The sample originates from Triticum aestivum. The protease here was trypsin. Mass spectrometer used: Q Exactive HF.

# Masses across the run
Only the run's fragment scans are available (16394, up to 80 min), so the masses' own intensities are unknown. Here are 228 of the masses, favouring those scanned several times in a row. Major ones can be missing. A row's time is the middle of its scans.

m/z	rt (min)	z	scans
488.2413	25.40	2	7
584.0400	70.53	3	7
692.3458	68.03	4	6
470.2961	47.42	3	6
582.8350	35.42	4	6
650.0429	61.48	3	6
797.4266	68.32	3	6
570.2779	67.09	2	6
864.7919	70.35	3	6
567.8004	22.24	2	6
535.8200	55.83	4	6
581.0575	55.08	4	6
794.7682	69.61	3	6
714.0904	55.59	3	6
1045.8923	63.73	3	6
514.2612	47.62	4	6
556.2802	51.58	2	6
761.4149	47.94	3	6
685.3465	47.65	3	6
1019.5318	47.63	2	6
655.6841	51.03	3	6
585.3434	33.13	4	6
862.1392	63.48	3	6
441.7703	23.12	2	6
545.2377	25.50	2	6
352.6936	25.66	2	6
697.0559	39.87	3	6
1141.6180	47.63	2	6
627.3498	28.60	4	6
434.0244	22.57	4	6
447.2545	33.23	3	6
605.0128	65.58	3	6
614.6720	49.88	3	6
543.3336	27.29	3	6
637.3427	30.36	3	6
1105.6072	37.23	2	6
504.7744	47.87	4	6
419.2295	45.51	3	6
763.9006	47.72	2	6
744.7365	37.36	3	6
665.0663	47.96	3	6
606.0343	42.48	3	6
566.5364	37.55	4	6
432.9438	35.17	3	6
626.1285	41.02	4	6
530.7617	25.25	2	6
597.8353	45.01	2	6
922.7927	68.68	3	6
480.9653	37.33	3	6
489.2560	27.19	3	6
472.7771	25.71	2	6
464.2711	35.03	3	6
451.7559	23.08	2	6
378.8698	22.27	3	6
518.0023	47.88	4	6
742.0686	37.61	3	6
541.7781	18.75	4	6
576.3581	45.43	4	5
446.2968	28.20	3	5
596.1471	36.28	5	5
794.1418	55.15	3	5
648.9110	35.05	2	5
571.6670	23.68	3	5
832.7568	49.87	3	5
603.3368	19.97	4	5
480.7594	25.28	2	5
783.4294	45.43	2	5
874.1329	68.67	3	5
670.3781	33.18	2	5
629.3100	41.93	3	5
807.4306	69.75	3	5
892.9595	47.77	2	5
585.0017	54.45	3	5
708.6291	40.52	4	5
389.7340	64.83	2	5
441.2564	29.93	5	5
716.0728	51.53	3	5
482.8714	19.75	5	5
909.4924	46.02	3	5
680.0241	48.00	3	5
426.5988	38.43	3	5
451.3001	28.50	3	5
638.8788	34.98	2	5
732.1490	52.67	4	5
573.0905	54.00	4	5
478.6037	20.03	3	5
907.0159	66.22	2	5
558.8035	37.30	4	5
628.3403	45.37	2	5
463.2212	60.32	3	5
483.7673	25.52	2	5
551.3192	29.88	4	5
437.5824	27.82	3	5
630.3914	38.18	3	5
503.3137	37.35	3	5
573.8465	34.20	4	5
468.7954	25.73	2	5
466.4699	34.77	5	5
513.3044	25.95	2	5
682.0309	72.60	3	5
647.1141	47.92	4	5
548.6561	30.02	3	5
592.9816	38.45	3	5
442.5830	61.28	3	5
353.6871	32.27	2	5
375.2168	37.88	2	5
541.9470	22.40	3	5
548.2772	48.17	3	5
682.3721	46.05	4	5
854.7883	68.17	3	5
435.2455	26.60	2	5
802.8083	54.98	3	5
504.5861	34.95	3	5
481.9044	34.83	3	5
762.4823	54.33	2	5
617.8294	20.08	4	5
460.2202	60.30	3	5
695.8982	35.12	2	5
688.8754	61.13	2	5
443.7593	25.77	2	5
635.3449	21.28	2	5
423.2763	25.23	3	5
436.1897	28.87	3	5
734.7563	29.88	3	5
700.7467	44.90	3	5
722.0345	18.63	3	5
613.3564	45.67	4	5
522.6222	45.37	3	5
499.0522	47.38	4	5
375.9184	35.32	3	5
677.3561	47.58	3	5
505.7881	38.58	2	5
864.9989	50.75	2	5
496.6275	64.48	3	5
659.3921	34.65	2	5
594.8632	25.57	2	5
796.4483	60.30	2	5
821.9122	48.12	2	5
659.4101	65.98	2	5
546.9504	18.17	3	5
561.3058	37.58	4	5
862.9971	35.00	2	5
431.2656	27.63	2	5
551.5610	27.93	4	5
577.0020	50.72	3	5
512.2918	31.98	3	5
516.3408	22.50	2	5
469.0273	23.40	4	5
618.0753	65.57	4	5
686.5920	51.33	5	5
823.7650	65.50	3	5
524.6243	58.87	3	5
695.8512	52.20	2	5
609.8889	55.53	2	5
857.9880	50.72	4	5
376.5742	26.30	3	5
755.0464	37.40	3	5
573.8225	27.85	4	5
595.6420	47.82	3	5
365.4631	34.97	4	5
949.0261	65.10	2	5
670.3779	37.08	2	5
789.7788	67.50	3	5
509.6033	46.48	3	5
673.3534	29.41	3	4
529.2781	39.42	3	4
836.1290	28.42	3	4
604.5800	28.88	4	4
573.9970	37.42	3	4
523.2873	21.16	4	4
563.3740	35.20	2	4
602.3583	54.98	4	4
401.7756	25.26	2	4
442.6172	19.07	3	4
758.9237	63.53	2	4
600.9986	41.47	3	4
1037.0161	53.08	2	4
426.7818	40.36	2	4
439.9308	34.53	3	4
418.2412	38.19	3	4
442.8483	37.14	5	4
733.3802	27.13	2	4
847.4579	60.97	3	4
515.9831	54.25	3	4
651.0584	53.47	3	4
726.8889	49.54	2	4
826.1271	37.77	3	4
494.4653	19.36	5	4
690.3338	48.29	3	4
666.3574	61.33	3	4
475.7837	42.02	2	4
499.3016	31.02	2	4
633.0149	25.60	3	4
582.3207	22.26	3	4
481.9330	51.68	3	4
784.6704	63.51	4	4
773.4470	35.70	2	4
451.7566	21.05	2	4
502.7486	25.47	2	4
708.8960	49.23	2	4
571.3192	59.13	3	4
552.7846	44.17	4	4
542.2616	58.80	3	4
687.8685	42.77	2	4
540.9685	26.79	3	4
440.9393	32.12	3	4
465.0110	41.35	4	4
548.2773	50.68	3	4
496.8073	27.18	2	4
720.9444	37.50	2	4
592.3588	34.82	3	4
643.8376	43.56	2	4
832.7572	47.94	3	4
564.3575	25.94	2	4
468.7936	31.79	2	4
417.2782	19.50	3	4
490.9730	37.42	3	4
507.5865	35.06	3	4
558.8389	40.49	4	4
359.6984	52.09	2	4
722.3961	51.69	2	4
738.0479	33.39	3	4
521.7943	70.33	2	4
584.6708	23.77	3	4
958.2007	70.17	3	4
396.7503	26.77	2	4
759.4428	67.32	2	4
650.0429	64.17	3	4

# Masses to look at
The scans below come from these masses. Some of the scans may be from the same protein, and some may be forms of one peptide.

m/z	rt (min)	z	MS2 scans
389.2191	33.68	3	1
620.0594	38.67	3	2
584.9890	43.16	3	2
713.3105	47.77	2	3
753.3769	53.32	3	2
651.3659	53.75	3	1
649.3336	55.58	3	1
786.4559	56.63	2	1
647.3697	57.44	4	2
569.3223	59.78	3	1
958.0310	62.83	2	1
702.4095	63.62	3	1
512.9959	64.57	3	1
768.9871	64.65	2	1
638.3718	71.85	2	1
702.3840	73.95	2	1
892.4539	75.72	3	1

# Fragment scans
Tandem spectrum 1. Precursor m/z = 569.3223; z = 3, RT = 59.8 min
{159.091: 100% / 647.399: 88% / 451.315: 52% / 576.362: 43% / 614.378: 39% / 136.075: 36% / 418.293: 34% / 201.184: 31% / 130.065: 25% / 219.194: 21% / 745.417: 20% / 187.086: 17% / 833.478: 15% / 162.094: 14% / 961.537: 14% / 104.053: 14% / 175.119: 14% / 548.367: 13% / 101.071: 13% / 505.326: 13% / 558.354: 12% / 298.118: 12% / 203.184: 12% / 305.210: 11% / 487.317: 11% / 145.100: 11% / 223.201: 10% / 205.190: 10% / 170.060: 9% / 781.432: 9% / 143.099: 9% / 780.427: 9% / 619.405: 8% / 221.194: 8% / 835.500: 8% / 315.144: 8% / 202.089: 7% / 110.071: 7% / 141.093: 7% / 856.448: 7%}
Ion assignments: 159.091 = imm W | 647.399 = b4 | 451.315 = y1 | 576.362 = b3 | 614.378 = y2 | 136.075 = imm Y | 418.293 = b1 | 745.417 = y3 | 833.478 = b5 | 961.537 = b6 | 104.053 = imm M | 548.367 = a3 | 101.071 = imm Q | 505.326 = b2 | 558.354 = b3-H2O | 305.210 = tag ion | 487.317 = b2-H2O | 619.405 = a4 | 315.144 = internal WQ | 856.448 = y4-NH3
Peptide: (itraq8)-LSAAWQMYK(itraq8)
Probability: 0.99
Source protein: phosphoenolpyruvate carboxylase (LOC543328, A0A3B6LL76)

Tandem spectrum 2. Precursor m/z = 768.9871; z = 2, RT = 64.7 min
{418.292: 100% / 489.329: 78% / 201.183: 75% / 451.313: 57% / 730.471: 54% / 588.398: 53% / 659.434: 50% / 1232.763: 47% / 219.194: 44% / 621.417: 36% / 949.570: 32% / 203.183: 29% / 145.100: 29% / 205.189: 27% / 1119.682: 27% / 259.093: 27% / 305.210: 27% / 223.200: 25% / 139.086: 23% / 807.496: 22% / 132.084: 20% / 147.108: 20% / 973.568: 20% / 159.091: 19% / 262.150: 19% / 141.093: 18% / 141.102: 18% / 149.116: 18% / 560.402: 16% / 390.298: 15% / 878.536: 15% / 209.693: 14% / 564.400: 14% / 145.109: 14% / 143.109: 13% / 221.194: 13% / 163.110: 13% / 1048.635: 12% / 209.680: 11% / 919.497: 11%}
Ion assignments: 418.292 = b1 | 489.329 = b2 | 451.313 = y1 | 730.471 = b5 | 588.398 = b3 | 659.434 = b4 | 621.417 = y3 | 949.570 = y6 | 1119.682 = y8 | 305.210 = tag ion | 807.496 = y4 | 973.568 = b7 | 159.091 = imm W | 560.402 = a3 | 390.298 = a1 | 878.536 = y5 | 564.400 = y2 | 1048.635 = y7
Peptide: (itraq8)-LAVAAWGLK(itraq8)
Probability: 0.99
Source protein: alanine--glyoxylate transaminase (CFC21_102501, A0A9R1M5L6)

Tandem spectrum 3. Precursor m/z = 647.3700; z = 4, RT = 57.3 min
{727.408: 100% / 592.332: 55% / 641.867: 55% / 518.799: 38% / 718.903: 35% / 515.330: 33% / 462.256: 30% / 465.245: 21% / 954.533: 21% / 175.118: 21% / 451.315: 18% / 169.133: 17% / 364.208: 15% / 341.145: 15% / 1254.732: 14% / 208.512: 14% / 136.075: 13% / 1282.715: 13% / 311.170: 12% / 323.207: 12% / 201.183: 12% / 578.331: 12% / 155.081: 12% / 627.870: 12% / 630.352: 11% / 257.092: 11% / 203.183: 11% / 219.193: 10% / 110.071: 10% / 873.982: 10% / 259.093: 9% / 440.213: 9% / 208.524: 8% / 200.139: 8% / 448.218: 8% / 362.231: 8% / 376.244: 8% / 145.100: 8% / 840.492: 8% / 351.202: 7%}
Ion assignments: 727.408 = y6 | 592.332 = b8++ | 641.867 = b9++ | 518.799 = b7++ | 718.903 = b11++ | 515.330 = y4 | 462.256 = b6++ | 465.245 = internal PGPVN | 954.533 = y8 | 175.118 = y1 | 364.208 = y6++ | 341.145 = internal PDQ | 1254.732 = a9 | 1282.715 = b9 | 311.170 = internal PVN | 578.331 = internal PGPVNI | 155.081 = internal PG | 630.352 = y5 | 110.071 = imm H | 873.982 = b14++ | 440.213 = internal NIPD | 362.231 = b1 | 840.492 = y7 | 351.202 = internal VPGP
Peptide: (itraq8)-GPGRNHLFVPGPVNIPDQVIR
Probability: 0.99
Source protein: alanine--glyoxylate transaminase (CFC21_102501, A0A9R1M5L6)

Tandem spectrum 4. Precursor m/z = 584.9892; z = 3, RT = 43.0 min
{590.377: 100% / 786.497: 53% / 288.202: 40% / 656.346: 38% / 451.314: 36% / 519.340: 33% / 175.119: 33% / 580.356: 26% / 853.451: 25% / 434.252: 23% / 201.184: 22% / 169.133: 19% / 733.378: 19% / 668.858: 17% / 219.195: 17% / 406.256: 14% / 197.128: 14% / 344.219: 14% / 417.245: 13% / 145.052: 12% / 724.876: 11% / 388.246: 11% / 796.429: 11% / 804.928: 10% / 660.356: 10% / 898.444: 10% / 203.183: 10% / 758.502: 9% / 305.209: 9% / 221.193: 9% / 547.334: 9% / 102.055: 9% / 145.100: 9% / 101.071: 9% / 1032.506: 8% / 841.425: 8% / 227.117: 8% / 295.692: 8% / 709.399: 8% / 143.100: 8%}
Ion assignments: 288.202 = y2 | 519.340 = a2 | 175.119 = y1 | 434.252 = b1 | 733.378 = b10++ | 668.858 = b9++ | 406.256 = a1 | 417.245 = y3 | 724.876 = b10-NH3++ | 660.356 = y11++ | 305.209 = tag ion | 547.334 = b2 | 102.055 = imm E | 101.071 = imm Q
Peptide: (itraq8)-EIQAAFRTDEIR
Probability: 0.90
Source protein: phosphoenolpyruvate carboxylase (LOC543328, A0A3B6LL76)
Probably mixed in: (itraq8)-TLAPVLGSEEK(itraq8) [z=3] - 451.314 = y1 | 580.356 = y2 | 590.377 = b3 | 709.399 = y3 | 786.497 = b5 | 796.429 = y4 | 853.451 = y5

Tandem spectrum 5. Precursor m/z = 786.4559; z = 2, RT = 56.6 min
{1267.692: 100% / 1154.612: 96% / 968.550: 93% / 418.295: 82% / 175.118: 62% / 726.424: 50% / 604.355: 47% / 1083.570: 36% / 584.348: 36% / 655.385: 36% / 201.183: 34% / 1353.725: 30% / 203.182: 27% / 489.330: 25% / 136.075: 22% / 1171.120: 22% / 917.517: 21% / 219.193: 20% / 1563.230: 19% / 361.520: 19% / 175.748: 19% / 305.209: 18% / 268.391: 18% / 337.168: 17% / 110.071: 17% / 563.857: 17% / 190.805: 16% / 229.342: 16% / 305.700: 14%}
Ion assignments: 1154.612 = y12 | 968.550 = y10 | 418.295 = b1 | 175.118 = y1 | 726.424 = y8 | 604.355 = b3 | 1083.570 = y11 | 584.348 = y6 | 655.385 = y7 | 489.330 = b2 | 917.517 = b6 | 305.209 = tag ion
Peptide: (itraq8)-LADLEAAPAAVAR
Probability: 0.99
Source protein: a variant or close relative of phosphoenolpyruvate carboxylase (LOC543328, A0A3B6LL76)

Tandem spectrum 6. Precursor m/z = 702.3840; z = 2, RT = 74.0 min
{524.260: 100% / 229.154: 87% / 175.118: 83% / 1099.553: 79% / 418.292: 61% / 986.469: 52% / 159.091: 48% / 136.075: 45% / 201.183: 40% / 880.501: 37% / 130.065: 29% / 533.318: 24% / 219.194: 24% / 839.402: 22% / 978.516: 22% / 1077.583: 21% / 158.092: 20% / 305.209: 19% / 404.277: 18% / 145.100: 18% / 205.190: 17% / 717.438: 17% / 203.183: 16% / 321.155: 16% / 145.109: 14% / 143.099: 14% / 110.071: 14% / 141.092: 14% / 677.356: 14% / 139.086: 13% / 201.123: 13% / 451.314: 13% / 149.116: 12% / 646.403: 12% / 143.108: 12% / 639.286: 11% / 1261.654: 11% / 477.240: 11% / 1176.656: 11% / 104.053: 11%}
Ion assignments: 524.260 = y3 | 175.118 = y1 | 418.292 = b1 | 986.469 = y7 | 159.091 = imm W | 136.075 = imm Y | 880.501 = b5 | 839.402 = y6 | 158.092 = y1-NH3 | 305.209 = tag ion | 321.155 = y2-NH3 | 201.123 = internal SI | 639.286 = y4
Peptide: (itraq8)-LFSIDWYR
Probability: 0.98
Source protein: phosphoenolpyruvate carboxylase (LOC543328, A0A3B6LL76)

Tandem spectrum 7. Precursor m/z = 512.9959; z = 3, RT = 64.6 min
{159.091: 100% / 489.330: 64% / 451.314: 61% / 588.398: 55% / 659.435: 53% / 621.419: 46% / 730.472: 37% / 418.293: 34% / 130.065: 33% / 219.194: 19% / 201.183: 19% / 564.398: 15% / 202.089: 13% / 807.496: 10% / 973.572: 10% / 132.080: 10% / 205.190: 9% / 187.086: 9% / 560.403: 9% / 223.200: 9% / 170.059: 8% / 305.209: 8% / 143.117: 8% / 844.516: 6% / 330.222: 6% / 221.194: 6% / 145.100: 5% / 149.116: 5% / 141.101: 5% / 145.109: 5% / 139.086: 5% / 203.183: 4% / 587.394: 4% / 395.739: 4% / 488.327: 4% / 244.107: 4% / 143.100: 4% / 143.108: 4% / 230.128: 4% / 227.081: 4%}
Same neutral mass as scan 2, in a different charge state and at about the same time. The peaks in common include that scan's b3, b4, b5, b7, y1, y2, y3 and y4.
Ion assignments: 159.091 = imm W | 489.330 = b2 | 451.314 = y1 | 588.398 = b3 | 659.435 = b4 | 621.419 = y3 | 730.472 = b5 | 418.293 = b1 | 564.398 = y2 | 807.496 = y4 | 973.572 = b7 | 560.403 = a3 | 305.209 = tag ion | 395.739 = y4-NH3++ | 244.107 = internal WG
Peptide: (itraq8)-LAVAAWGLK(itraq8)
Probability: 0.99
Source protein: alanine--glyoxylate transaminase (CFC21_102501, A0A9R1M5L6)

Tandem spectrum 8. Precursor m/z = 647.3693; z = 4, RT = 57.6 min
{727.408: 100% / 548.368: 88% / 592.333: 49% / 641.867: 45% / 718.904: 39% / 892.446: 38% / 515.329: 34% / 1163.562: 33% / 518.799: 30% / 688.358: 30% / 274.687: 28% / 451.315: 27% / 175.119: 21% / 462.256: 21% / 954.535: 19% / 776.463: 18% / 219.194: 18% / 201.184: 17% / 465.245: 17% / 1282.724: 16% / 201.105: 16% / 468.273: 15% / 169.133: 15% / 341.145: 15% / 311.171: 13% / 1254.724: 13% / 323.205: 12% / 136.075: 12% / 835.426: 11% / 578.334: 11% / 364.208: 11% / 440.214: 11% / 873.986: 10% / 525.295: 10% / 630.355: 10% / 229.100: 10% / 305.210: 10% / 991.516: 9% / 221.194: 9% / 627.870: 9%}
Same precursor as scan 3 and at about the same time. The peaks in common include that scan's b11++, b14++, y1, y4, y5, y6, y6++ and y8.
Ion assignments: 727.408 = y6 | 592.333 = b8++ | 641.867 = b9++ | 718.904 = b11++ | 515.329 = y4 | 518.799 = b7++ | 175.119 = y1 | 462.256 = b6++ | 954.535 = y8 | 465.245 = internal PGPVN | 1282.724 = b9 | 341.145 = internal PDQ | 311.171 = internal PVN | 364.208 = y6++ | 440.214 = internal NIPD | 873.986 = b14++ | 630.355 = y5 | 305.210 = tag ion
Peptide: (itraq8)-GPGRNHLFVPGPVNIPDQVIR
Probability: 0.99
Source protein: alanine--glyoxylate transaminase (CFC21_102501, A0A9R1M5L6)

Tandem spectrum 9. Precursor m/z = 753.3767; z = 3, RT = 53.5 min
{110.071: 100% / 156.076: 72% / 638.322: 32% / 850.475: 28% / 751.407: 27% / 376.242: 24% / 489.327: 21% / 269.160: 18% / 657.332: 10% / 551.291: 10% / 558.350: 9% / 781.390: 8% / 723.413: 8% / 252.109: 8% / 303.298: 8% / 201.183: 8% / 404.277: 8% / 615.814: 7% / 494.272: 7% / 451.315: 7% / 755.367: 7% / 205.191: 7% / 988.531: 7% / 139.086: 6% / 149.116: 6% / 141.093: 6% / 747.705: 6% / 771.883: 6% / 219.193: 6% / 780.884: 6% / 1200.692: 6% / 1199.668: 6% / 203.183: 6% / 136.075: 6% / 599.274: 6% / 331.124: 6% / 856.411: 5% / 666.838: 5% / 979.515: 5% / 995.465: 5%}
Ion assignments: 110.071 = imm H | 156.076 = y1 | 638.322 = b3 | 850.475 = b5 | 751.407 = b4 | 376.242 = b1 | 489.327 = b2 | 269.160 = y2 | 657.332 = b9-H2O++ | 551.291 = b7++ | 781.390 = b12++ 13C | 723.413 = a4 | 252.109 = internal HN | 615.814 = b8++ | 494.272 = b6++ | 755.367 = y7 | 747.705 = parent-NH3+++ | 771.883 = b12-H2O++ | 780.884 = b12++ | 599.274 = y5 | 331.124 = internal TND | 856.411 = y8 | 995.465 = b16++
Peptide: (itraq8)-AIC(mmts)IVHNETATGVTNDLH
Probability: 0.99
Source protein: alanine--glyoxylate transaminase (CFC21_102501, A0A9R1M5L6)

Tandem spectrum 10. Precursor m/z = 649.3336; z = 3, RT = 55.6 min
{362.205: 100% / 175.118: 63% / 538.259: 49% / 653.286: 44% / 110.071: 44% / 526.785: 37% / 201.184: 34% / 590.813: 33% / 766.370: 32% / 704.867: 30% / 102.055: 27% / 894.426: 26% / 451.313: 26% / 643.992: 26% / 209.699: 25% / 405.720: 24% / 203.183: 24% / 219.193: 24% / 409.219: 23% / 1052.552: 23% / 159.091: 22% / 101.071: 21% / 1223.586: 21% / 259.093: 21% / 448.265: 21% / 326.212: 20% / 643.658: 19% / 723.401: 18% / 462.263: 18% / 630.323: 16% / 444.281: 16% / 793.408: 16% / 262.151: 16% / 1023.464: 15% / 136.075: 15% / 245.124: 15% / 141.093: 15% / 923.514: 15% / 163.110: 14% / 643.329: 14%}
Ion assignments: 175.118 = y1 | 526.785 = y6++ | 590.813 = y7++ | 766.370 = b4 | 102.055 = imm E | 894.426 = b5 | 643.992 = parent-NH3+++ 13C | 1052.552 = y6 | 101.071 = imm Q | 643.658 = parent-NH3+++ | 462.263 = y5++ | 1023.464 = b6 | 923.514 = y5 | 643.329 = parent-H2O+++
Peptide: (itraq8)-M(ox)EQGQESNK(itraq8)DR
Probability: 0.35
Not ruled out: anything else, probability 0.65
Source protein: Uncharacterized protein (CFC21_036265, A0A9R1F8A7), if the peptide is right

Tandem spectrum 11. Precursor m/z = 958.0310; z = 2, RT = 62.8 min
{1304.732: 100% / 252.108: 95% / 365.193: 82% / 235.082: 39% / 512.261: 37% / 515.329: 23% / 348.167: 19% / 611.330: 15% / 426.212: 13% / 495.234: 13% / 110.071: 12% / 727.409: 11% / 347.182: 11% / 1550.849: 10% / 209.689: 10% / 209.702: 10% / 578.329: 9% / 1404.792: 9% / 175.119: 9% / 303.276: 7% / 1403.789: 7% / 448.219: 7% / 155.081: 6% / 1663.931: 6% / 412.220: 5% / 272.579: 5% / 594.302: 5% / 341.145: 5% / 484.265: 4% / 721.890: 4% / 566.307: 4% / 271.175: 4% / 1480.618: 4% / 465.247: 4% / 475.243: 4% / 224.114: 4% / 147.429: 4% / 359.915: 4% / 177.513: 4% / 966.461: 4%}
Against scan 8, the neutral mass is about 671.40 Da lighter. Shared peaks include scan 8's y1, y4 and y6. Moved by the same mass: that scan's b9 to 611.330 (b5 here).
Ion assignments: 1304.732 = y12 | 252.108 = b2 | 365.193 = b3 | 235.082 = b2-NH3 | 512.261 = b4 | 515.329 = y4 | 348.167 = b3-NH3 | 611.330 = b5 | 495.234 = b4-NH3 | 110.071 = imm H | 727.409 = y6 | 347.182 = b3-H2O | 578.329 = internal PGPVNI | 1404.792 = y13 13C | 175.119 = y1 | 1403.789 = y13 | 155.081 = internal PG | 594.302 = b5-NH3 | 341.145 = internal PDQ | 484.265 = a4 | 271.175 = y2-NH3 | 465.247 = internal PGPVN | 224.114 = a2
Peptide: NHLFVPGPVNIPDQVIR
Probability: 0.90
Source protein: alanine--glyoxylate transaminase (CFC21_102501, A0A9R1M5L6)

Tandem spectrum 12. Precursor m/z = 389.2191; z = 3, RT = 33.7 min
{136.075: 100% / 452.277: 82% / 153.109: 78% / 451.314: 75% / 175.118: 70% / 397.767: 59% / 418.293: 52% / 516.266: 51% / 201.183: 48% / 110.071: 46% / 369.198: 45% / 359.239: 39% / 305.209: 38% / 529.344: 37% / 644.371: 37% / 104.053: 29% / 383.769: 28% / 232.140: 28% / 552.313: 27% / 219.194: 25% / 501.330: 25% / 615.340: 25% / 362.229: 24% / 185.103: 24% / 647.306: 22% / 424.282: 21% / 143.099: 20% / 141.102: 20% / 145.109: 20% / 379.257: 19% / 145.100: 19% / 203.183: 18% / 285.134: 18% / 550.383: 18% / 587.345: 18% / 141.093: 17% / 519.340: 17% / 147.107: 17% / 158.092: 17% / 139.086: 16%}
Ion assignments: 175.118 = y1 | 418.293 = b1 | 516.266 = y4 | 110.071 = imm H | 369.198 = y3 | 104.053 = imm M | 232.140 = y2 | 501.330 = b2-H2O | 185.103 = y3++ | 647.306 = y5 | 519.340 = b2 | 158.092 = y1-NH3
Peptide: (itraq8)-LTMFHGR
Probability: 0.99
Source protein: phosphoenolpyruvate carboxylase (LOC543328, A0A3B6LL76)

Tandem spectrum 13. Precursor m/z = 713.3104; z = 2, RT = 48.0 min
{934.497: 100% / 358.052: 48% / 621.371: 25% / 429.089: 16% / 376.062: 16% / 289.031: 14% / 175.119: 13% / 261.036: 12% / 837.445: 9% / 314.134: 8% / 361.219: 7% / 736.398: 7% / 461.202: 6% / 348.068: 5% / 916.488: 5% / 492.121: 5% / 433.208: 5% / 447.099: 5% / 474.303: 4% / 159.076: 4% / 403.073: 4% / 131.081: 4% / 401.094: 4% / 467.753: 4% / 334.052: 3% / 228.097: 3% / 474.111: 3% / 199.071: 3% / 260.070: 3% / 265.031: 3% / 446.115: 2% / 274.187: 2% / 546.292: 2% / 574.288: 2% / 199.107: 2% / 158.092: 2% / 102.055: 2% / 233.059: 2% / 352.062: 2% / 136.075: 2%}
Ion assignments: nothing assigned
Peptide: unknown

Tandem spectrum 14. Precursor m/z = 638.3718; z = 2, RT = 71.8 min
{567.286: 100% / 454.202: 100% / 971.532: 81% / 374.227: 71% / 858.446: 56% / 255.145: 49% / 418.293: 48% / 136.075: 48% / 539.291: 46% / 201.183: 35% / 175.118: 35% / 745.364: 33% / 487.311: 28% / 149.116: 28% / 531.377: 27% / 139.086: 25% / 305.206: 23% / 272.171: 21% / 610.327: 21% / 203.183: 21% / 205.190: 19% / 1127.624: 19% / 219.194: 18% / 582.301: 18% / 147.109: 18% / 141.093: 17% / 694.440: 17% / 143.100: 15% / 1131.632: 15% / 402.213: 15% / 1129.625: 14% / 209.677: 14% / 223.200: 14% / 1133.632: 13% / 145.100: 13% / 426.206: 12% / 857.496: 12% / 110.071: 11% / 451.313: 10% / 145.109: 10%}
Ion assignments: 858.446 = y6 | 255.145 = y2-NH3 | 418.293 = b1 | 136.075 = imm Y | 175.118 = y1 | 745.364 = y5 | 531.377 = b2 | 272.171 = y2 | 582.301 = y4 | 694.440 = b3 | 402.213 = y3-NH3 | 857.496 = b4
Peptide: (itraq8)-LLYYFPR
Probability: 0.99
Source protein: Fe2OG dioxygenase domain-containing protein (CFC21_013656, A0A9R1DSL2)

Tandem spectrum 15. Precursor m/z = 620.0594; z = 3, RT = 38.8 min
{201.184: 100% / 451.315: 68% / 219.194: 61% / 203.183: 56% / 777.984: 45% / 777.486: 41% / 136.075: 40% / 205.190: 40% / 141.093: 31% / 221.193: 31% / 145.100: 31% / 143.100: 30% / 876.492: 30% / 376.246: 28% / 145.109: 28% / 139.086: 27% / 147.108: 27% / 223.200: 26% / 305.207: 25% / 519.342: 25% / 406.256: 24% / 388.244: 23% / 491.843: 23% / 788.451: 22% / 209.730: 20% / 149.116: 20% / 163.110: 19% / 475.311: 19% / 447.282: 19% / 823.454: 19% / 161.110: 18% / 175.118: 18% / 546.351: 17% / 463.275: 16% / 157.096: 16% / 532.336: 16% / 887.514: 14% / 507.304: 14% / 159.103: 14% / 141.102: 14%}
Ion assignments: 451.315 = y1 | 876.492 = b5 | 519.342 = b2 | 406.256 = b1 | 491.843 = y3++ | 447.282 = y6+++
Peptide: (itraq8)-TLLEDVK(itraq8)K(itraq8)
Probability: 0.90
Source protein: alanine--glyoxylate transaminase (CFC21_102501, A0A9R1M5L6)

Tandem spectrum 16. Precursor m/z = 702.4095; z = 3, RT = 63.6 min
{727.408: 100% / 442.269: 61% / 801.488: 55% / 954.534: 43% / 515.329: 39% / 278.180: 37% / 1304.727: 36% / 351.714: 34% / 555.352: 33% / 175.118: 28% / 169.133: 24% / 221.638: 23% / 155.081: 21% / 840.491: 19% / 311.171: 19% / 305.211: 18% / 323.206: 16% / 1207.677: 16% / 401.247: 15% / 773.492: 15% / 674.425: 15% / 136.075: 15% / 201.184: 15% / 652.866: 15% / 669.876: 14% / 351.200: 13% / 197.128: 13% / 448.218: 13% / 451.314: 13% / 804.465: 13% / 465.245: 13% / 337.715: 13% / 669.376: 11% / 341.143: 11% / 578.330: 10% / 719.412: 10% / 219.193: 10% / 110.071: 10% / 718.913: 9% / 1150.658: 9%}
Against scan 11, the neutral mass is about 190.16 Da heavier. Recurring here: that scan's y1, y4, y6 and y12. Shifted by that mass: that scan's b2 to 442.269 (b1 here), b3 to 555.352 (b2 here), b5 to 801.488 (b4 here).
Ion assignments: 727.408 = y6 | 442.269 = b1 | 801.488 = b4 | 954.534 = y8 | 515.329 = y4 | 278.180 = b2++ | 1304.727 = y12 | 351.714 = b3++ | 555.352 = b2 | 175.118 = y1 | 169.133 = internal VP-CO | 221.638 = b1++ | 155.081 = internal PG | 840.491 = y7 | 311.171 = internal PVN | 305.211 = tag ion | 1207.677 = y11 | 401.247 = b4++ | 773.492 = a4 | 674.425 = a3 | 652.866 = y12++ | 351.200 = internal VPGP | 197.128 = internal VP | 465.245 = internal PGPVN | 341.143 = internal PDQ | 578.330 = internal PGPVNI | 110.071 = imm H | 1150.658 = y10
Peptide: (itraq8)-HLFVPGPVNIPDQVIR
Probability: 0.75
Not ruled out: (itraq8)-HLFVPGPVNIPDQVLR, probability 0.20
These differ only by I and L, which have the same mass.
Source protein: alanine--glyoxylate transaminase (CFC21_102501, A0A9R1M5L6)

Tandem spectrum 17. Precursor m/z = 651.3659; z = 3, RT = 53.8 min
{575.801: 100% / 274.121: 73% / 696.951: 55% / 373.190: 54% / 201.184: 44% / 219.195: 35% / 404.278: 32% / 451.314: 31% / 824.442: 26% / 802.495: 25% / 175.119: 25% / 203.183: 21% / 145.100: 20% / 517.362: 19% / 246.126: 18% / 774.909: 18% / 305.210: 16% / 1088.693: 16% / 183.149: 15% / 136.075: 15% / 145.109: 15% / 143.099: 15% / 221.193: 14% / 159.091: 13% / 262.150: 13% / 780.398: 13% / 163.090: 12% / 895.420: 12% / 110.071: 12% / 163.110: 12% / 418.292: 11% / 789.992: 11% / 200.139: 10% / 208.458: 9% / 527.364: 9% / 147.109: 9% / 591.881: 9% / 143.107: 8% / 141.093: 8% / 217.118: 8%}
Ion assignments: 575.801 = y9++ | 404.278 = b1 | 802.495 = b5 | 175.119 = y1 | 517.362 = b2 | 774.909 = y13++ | 305.210 = tag ion | 136.075 = imm Y | 780.398 = y6 | 895.420 = y7
Peptide: (itraq8)-VILGDVRDNLYNTR
Probability: 0.90
Source protein: phosphoenolpyruvate carboxylase (LOC543328, A0A3B6LL76)

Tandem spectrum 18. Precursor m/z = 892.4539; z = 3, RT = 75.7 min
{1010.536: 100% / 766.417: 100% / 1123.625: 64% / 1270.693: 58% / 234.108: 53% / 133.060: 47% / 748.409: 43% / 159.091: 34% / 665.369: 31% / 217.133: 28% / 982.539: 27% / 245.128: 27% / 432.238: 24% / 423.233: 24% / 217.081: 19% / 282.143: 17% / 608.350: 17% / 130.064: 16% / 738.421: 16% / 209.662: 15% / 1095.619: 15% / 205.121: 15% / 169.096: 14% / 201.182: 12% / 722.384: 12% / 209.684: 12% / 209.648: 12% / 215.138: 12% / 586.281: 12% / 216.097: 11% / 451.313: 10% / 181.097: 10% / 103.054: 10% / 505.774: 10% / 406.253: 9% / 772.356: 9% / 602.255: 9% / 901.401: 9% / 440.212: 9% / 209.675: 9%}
Ion assignments: 1010.536 = b7 | 766.417 = b5 | 1123.625 = b8 | 1270.693 = b9 | 234.108 = y2 | 133.060 = y1 | 748.409 = b5-H2O | 159.091 = imm W | 665.369 = b4 | 217.133 = internal PF-CO | 982.539 = a7 | 245.128 = internal PF | 217.081 = y2-NH3 | 608.350 = b3 | 738.421 = a5 | 1095.619 = a8 | 215.138 = internal LT | 216.097 = y2-H2O | 406.253 = b1
Peptide: (itraq8)-TTTGTPFLFPTTGTGAWESALTN
Probability: 0.90
Source protein: alanine--glyoxylate transaminase (CFC21_102501, A0A9R1M5L6)

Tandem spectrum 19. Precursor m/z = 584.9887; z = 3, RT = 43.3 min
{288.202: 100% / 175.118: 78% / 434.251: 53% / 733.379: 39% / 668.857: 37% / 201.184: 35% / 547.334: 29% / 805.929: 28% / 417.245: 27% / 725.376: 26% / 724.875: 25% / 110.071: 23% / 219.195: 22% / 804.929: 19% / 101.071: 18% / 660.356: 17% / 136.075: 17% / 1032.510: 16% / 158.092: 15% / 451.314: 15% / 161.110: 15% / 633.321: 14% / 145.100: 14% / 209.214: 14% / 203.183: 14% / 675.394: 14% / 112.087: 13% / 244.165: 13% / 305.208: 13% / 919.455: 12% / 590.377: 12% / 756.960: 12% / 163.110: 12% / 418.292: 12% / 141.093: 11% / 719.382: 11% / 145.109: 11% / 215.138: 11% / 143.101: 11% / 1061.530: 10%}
The same precursor as scan 4 and at about the same time. Recurring here: scan 4's b1, b2, b9++, b10++, y1, y2, y3 and y11++.
Ion assignments: 288.202 = y2 | 175.118 = y1 | 434.251 = b1 | 733.379 = b10++ | 668.857 = b9++ | 547.334 = b2 | 417.245 = y3 | 725.376 = b10-NH3++ 13C | 724.875 = b10-NH3++ | 101.071 = imm Q | 660.356 = y11++ | 158.092 = y1-NH3 | 633.321 = y5 | 675.394 = b3 | 112.087 = imm R-NH3 | 919.455 = y7-NH3 | 1061.530 = y9-NH3
Peptide: (itraq8)-EIQAAFRTDEIR
Probability: 0.99
Source protein: phosphoenolpyruvate carboxylase (LOC543328, A0A3B6LL76)

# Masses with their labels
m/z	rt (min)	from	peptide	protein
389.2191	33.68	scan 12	(itraq8)-LTMFHGR	phosphoenolpyruvate carboxylase (A0A3B6LL76)
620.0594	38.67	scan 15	(itraq8)-TLLEDVK(itraq8)K(itraq8)	alanine--glyoxylate transaminase (A0A9R1M5L6)
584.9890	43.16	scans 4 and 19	(itraq8)-EIQAAFRTDEIR	phosphoenolpyruvate carboxylase (A0A3B6LL76)
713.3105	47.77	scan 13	no label	-
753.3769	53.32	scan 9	(itraq8)-AIC(mmts)IVHNETATGVTNDLH	alanine--glyoxylate transaminase (A0A9R1M5L6)
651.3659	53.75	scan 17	(itraq8)-VILGDVRDNLYNTR	phosphoenolpyruvate carboxylase (A0A3B6LL76)
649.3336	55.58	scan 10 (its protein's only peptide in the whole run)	(itraq8)-M(ox)EQGQESNK(itraq8)DR (only a guess)	Uncharacterized protein (A0A9R1F8A7), if the peptide is right (rests on one peptide)
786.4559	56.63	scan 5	(itraq8)-LADLEAAPAAVAR	a variant or close relative of phosphoenolpyruvate carboxylase (A0A3B6LL76)
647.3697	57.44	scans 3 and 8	(itraq8)-GPGRNHLFVPGPVNIPDQVIR	alanine--glyoxylate transaminase (A0A9R1M5L6)
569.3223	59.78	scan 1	(itraq8)-LSAAWQMYK(itraq8)	phosphoenolpyruvate carboxylase (A0A3B6LL76)
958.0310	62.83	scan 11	NHLFVPGPVNIPDQVIR	alanine--glyoxylate transaminase (A0A9R1M5L6)
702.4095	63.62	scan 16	(itraq8)-HLFVPGPVNIPDQVIR (I or L uncertain)	alanine--glyoxylate transaminase (A0A9R1M5L6)
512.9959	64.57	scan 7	(itraq8)-LAVAAWGLK(itraq8)	alanine--glyoxylate transaminase (A0A9R1M5L6)
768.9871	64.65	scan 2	(itraq8)-LAVAAWGLK(itraq8)	alanine--glyoxylate transaminase (A0A9R1M5L6)
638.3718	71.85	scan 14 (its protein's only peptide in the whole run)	(itraq8)-LLYYFPR	Fe2OG dioxygenase domain-containing protein (A0A9R1DSL2) (rests on one peptide)
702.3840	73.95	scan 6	(itraq8)-LFSIDWYR	phosphoenolpyruvate carboxylase (A0A3B6LL76)
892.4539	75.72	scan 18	(itraq8)-TTTGTPFLFPTTGTGAWESALTN	alanine--glyoxylate transaminase (A0A9R1M5L6)

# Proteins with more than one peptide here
- Scans 1, 4, 5, 6, 12, 17 and 19: 6 peptides of phosphoenolpyruvate carboxylase (LOC543328, A0A3B6LL76) or of its close relatives.
- Scans 2, 3, 7, 8, 9, 11, 15, 16 and 18: 7 peptides of alanine--glyoxylate transaminase (CFC21_102501, A0A9R1M5L6). These scans cover residues 6-26, 46-53, 57-79, 140-157 and 287-295 of its 401 residues.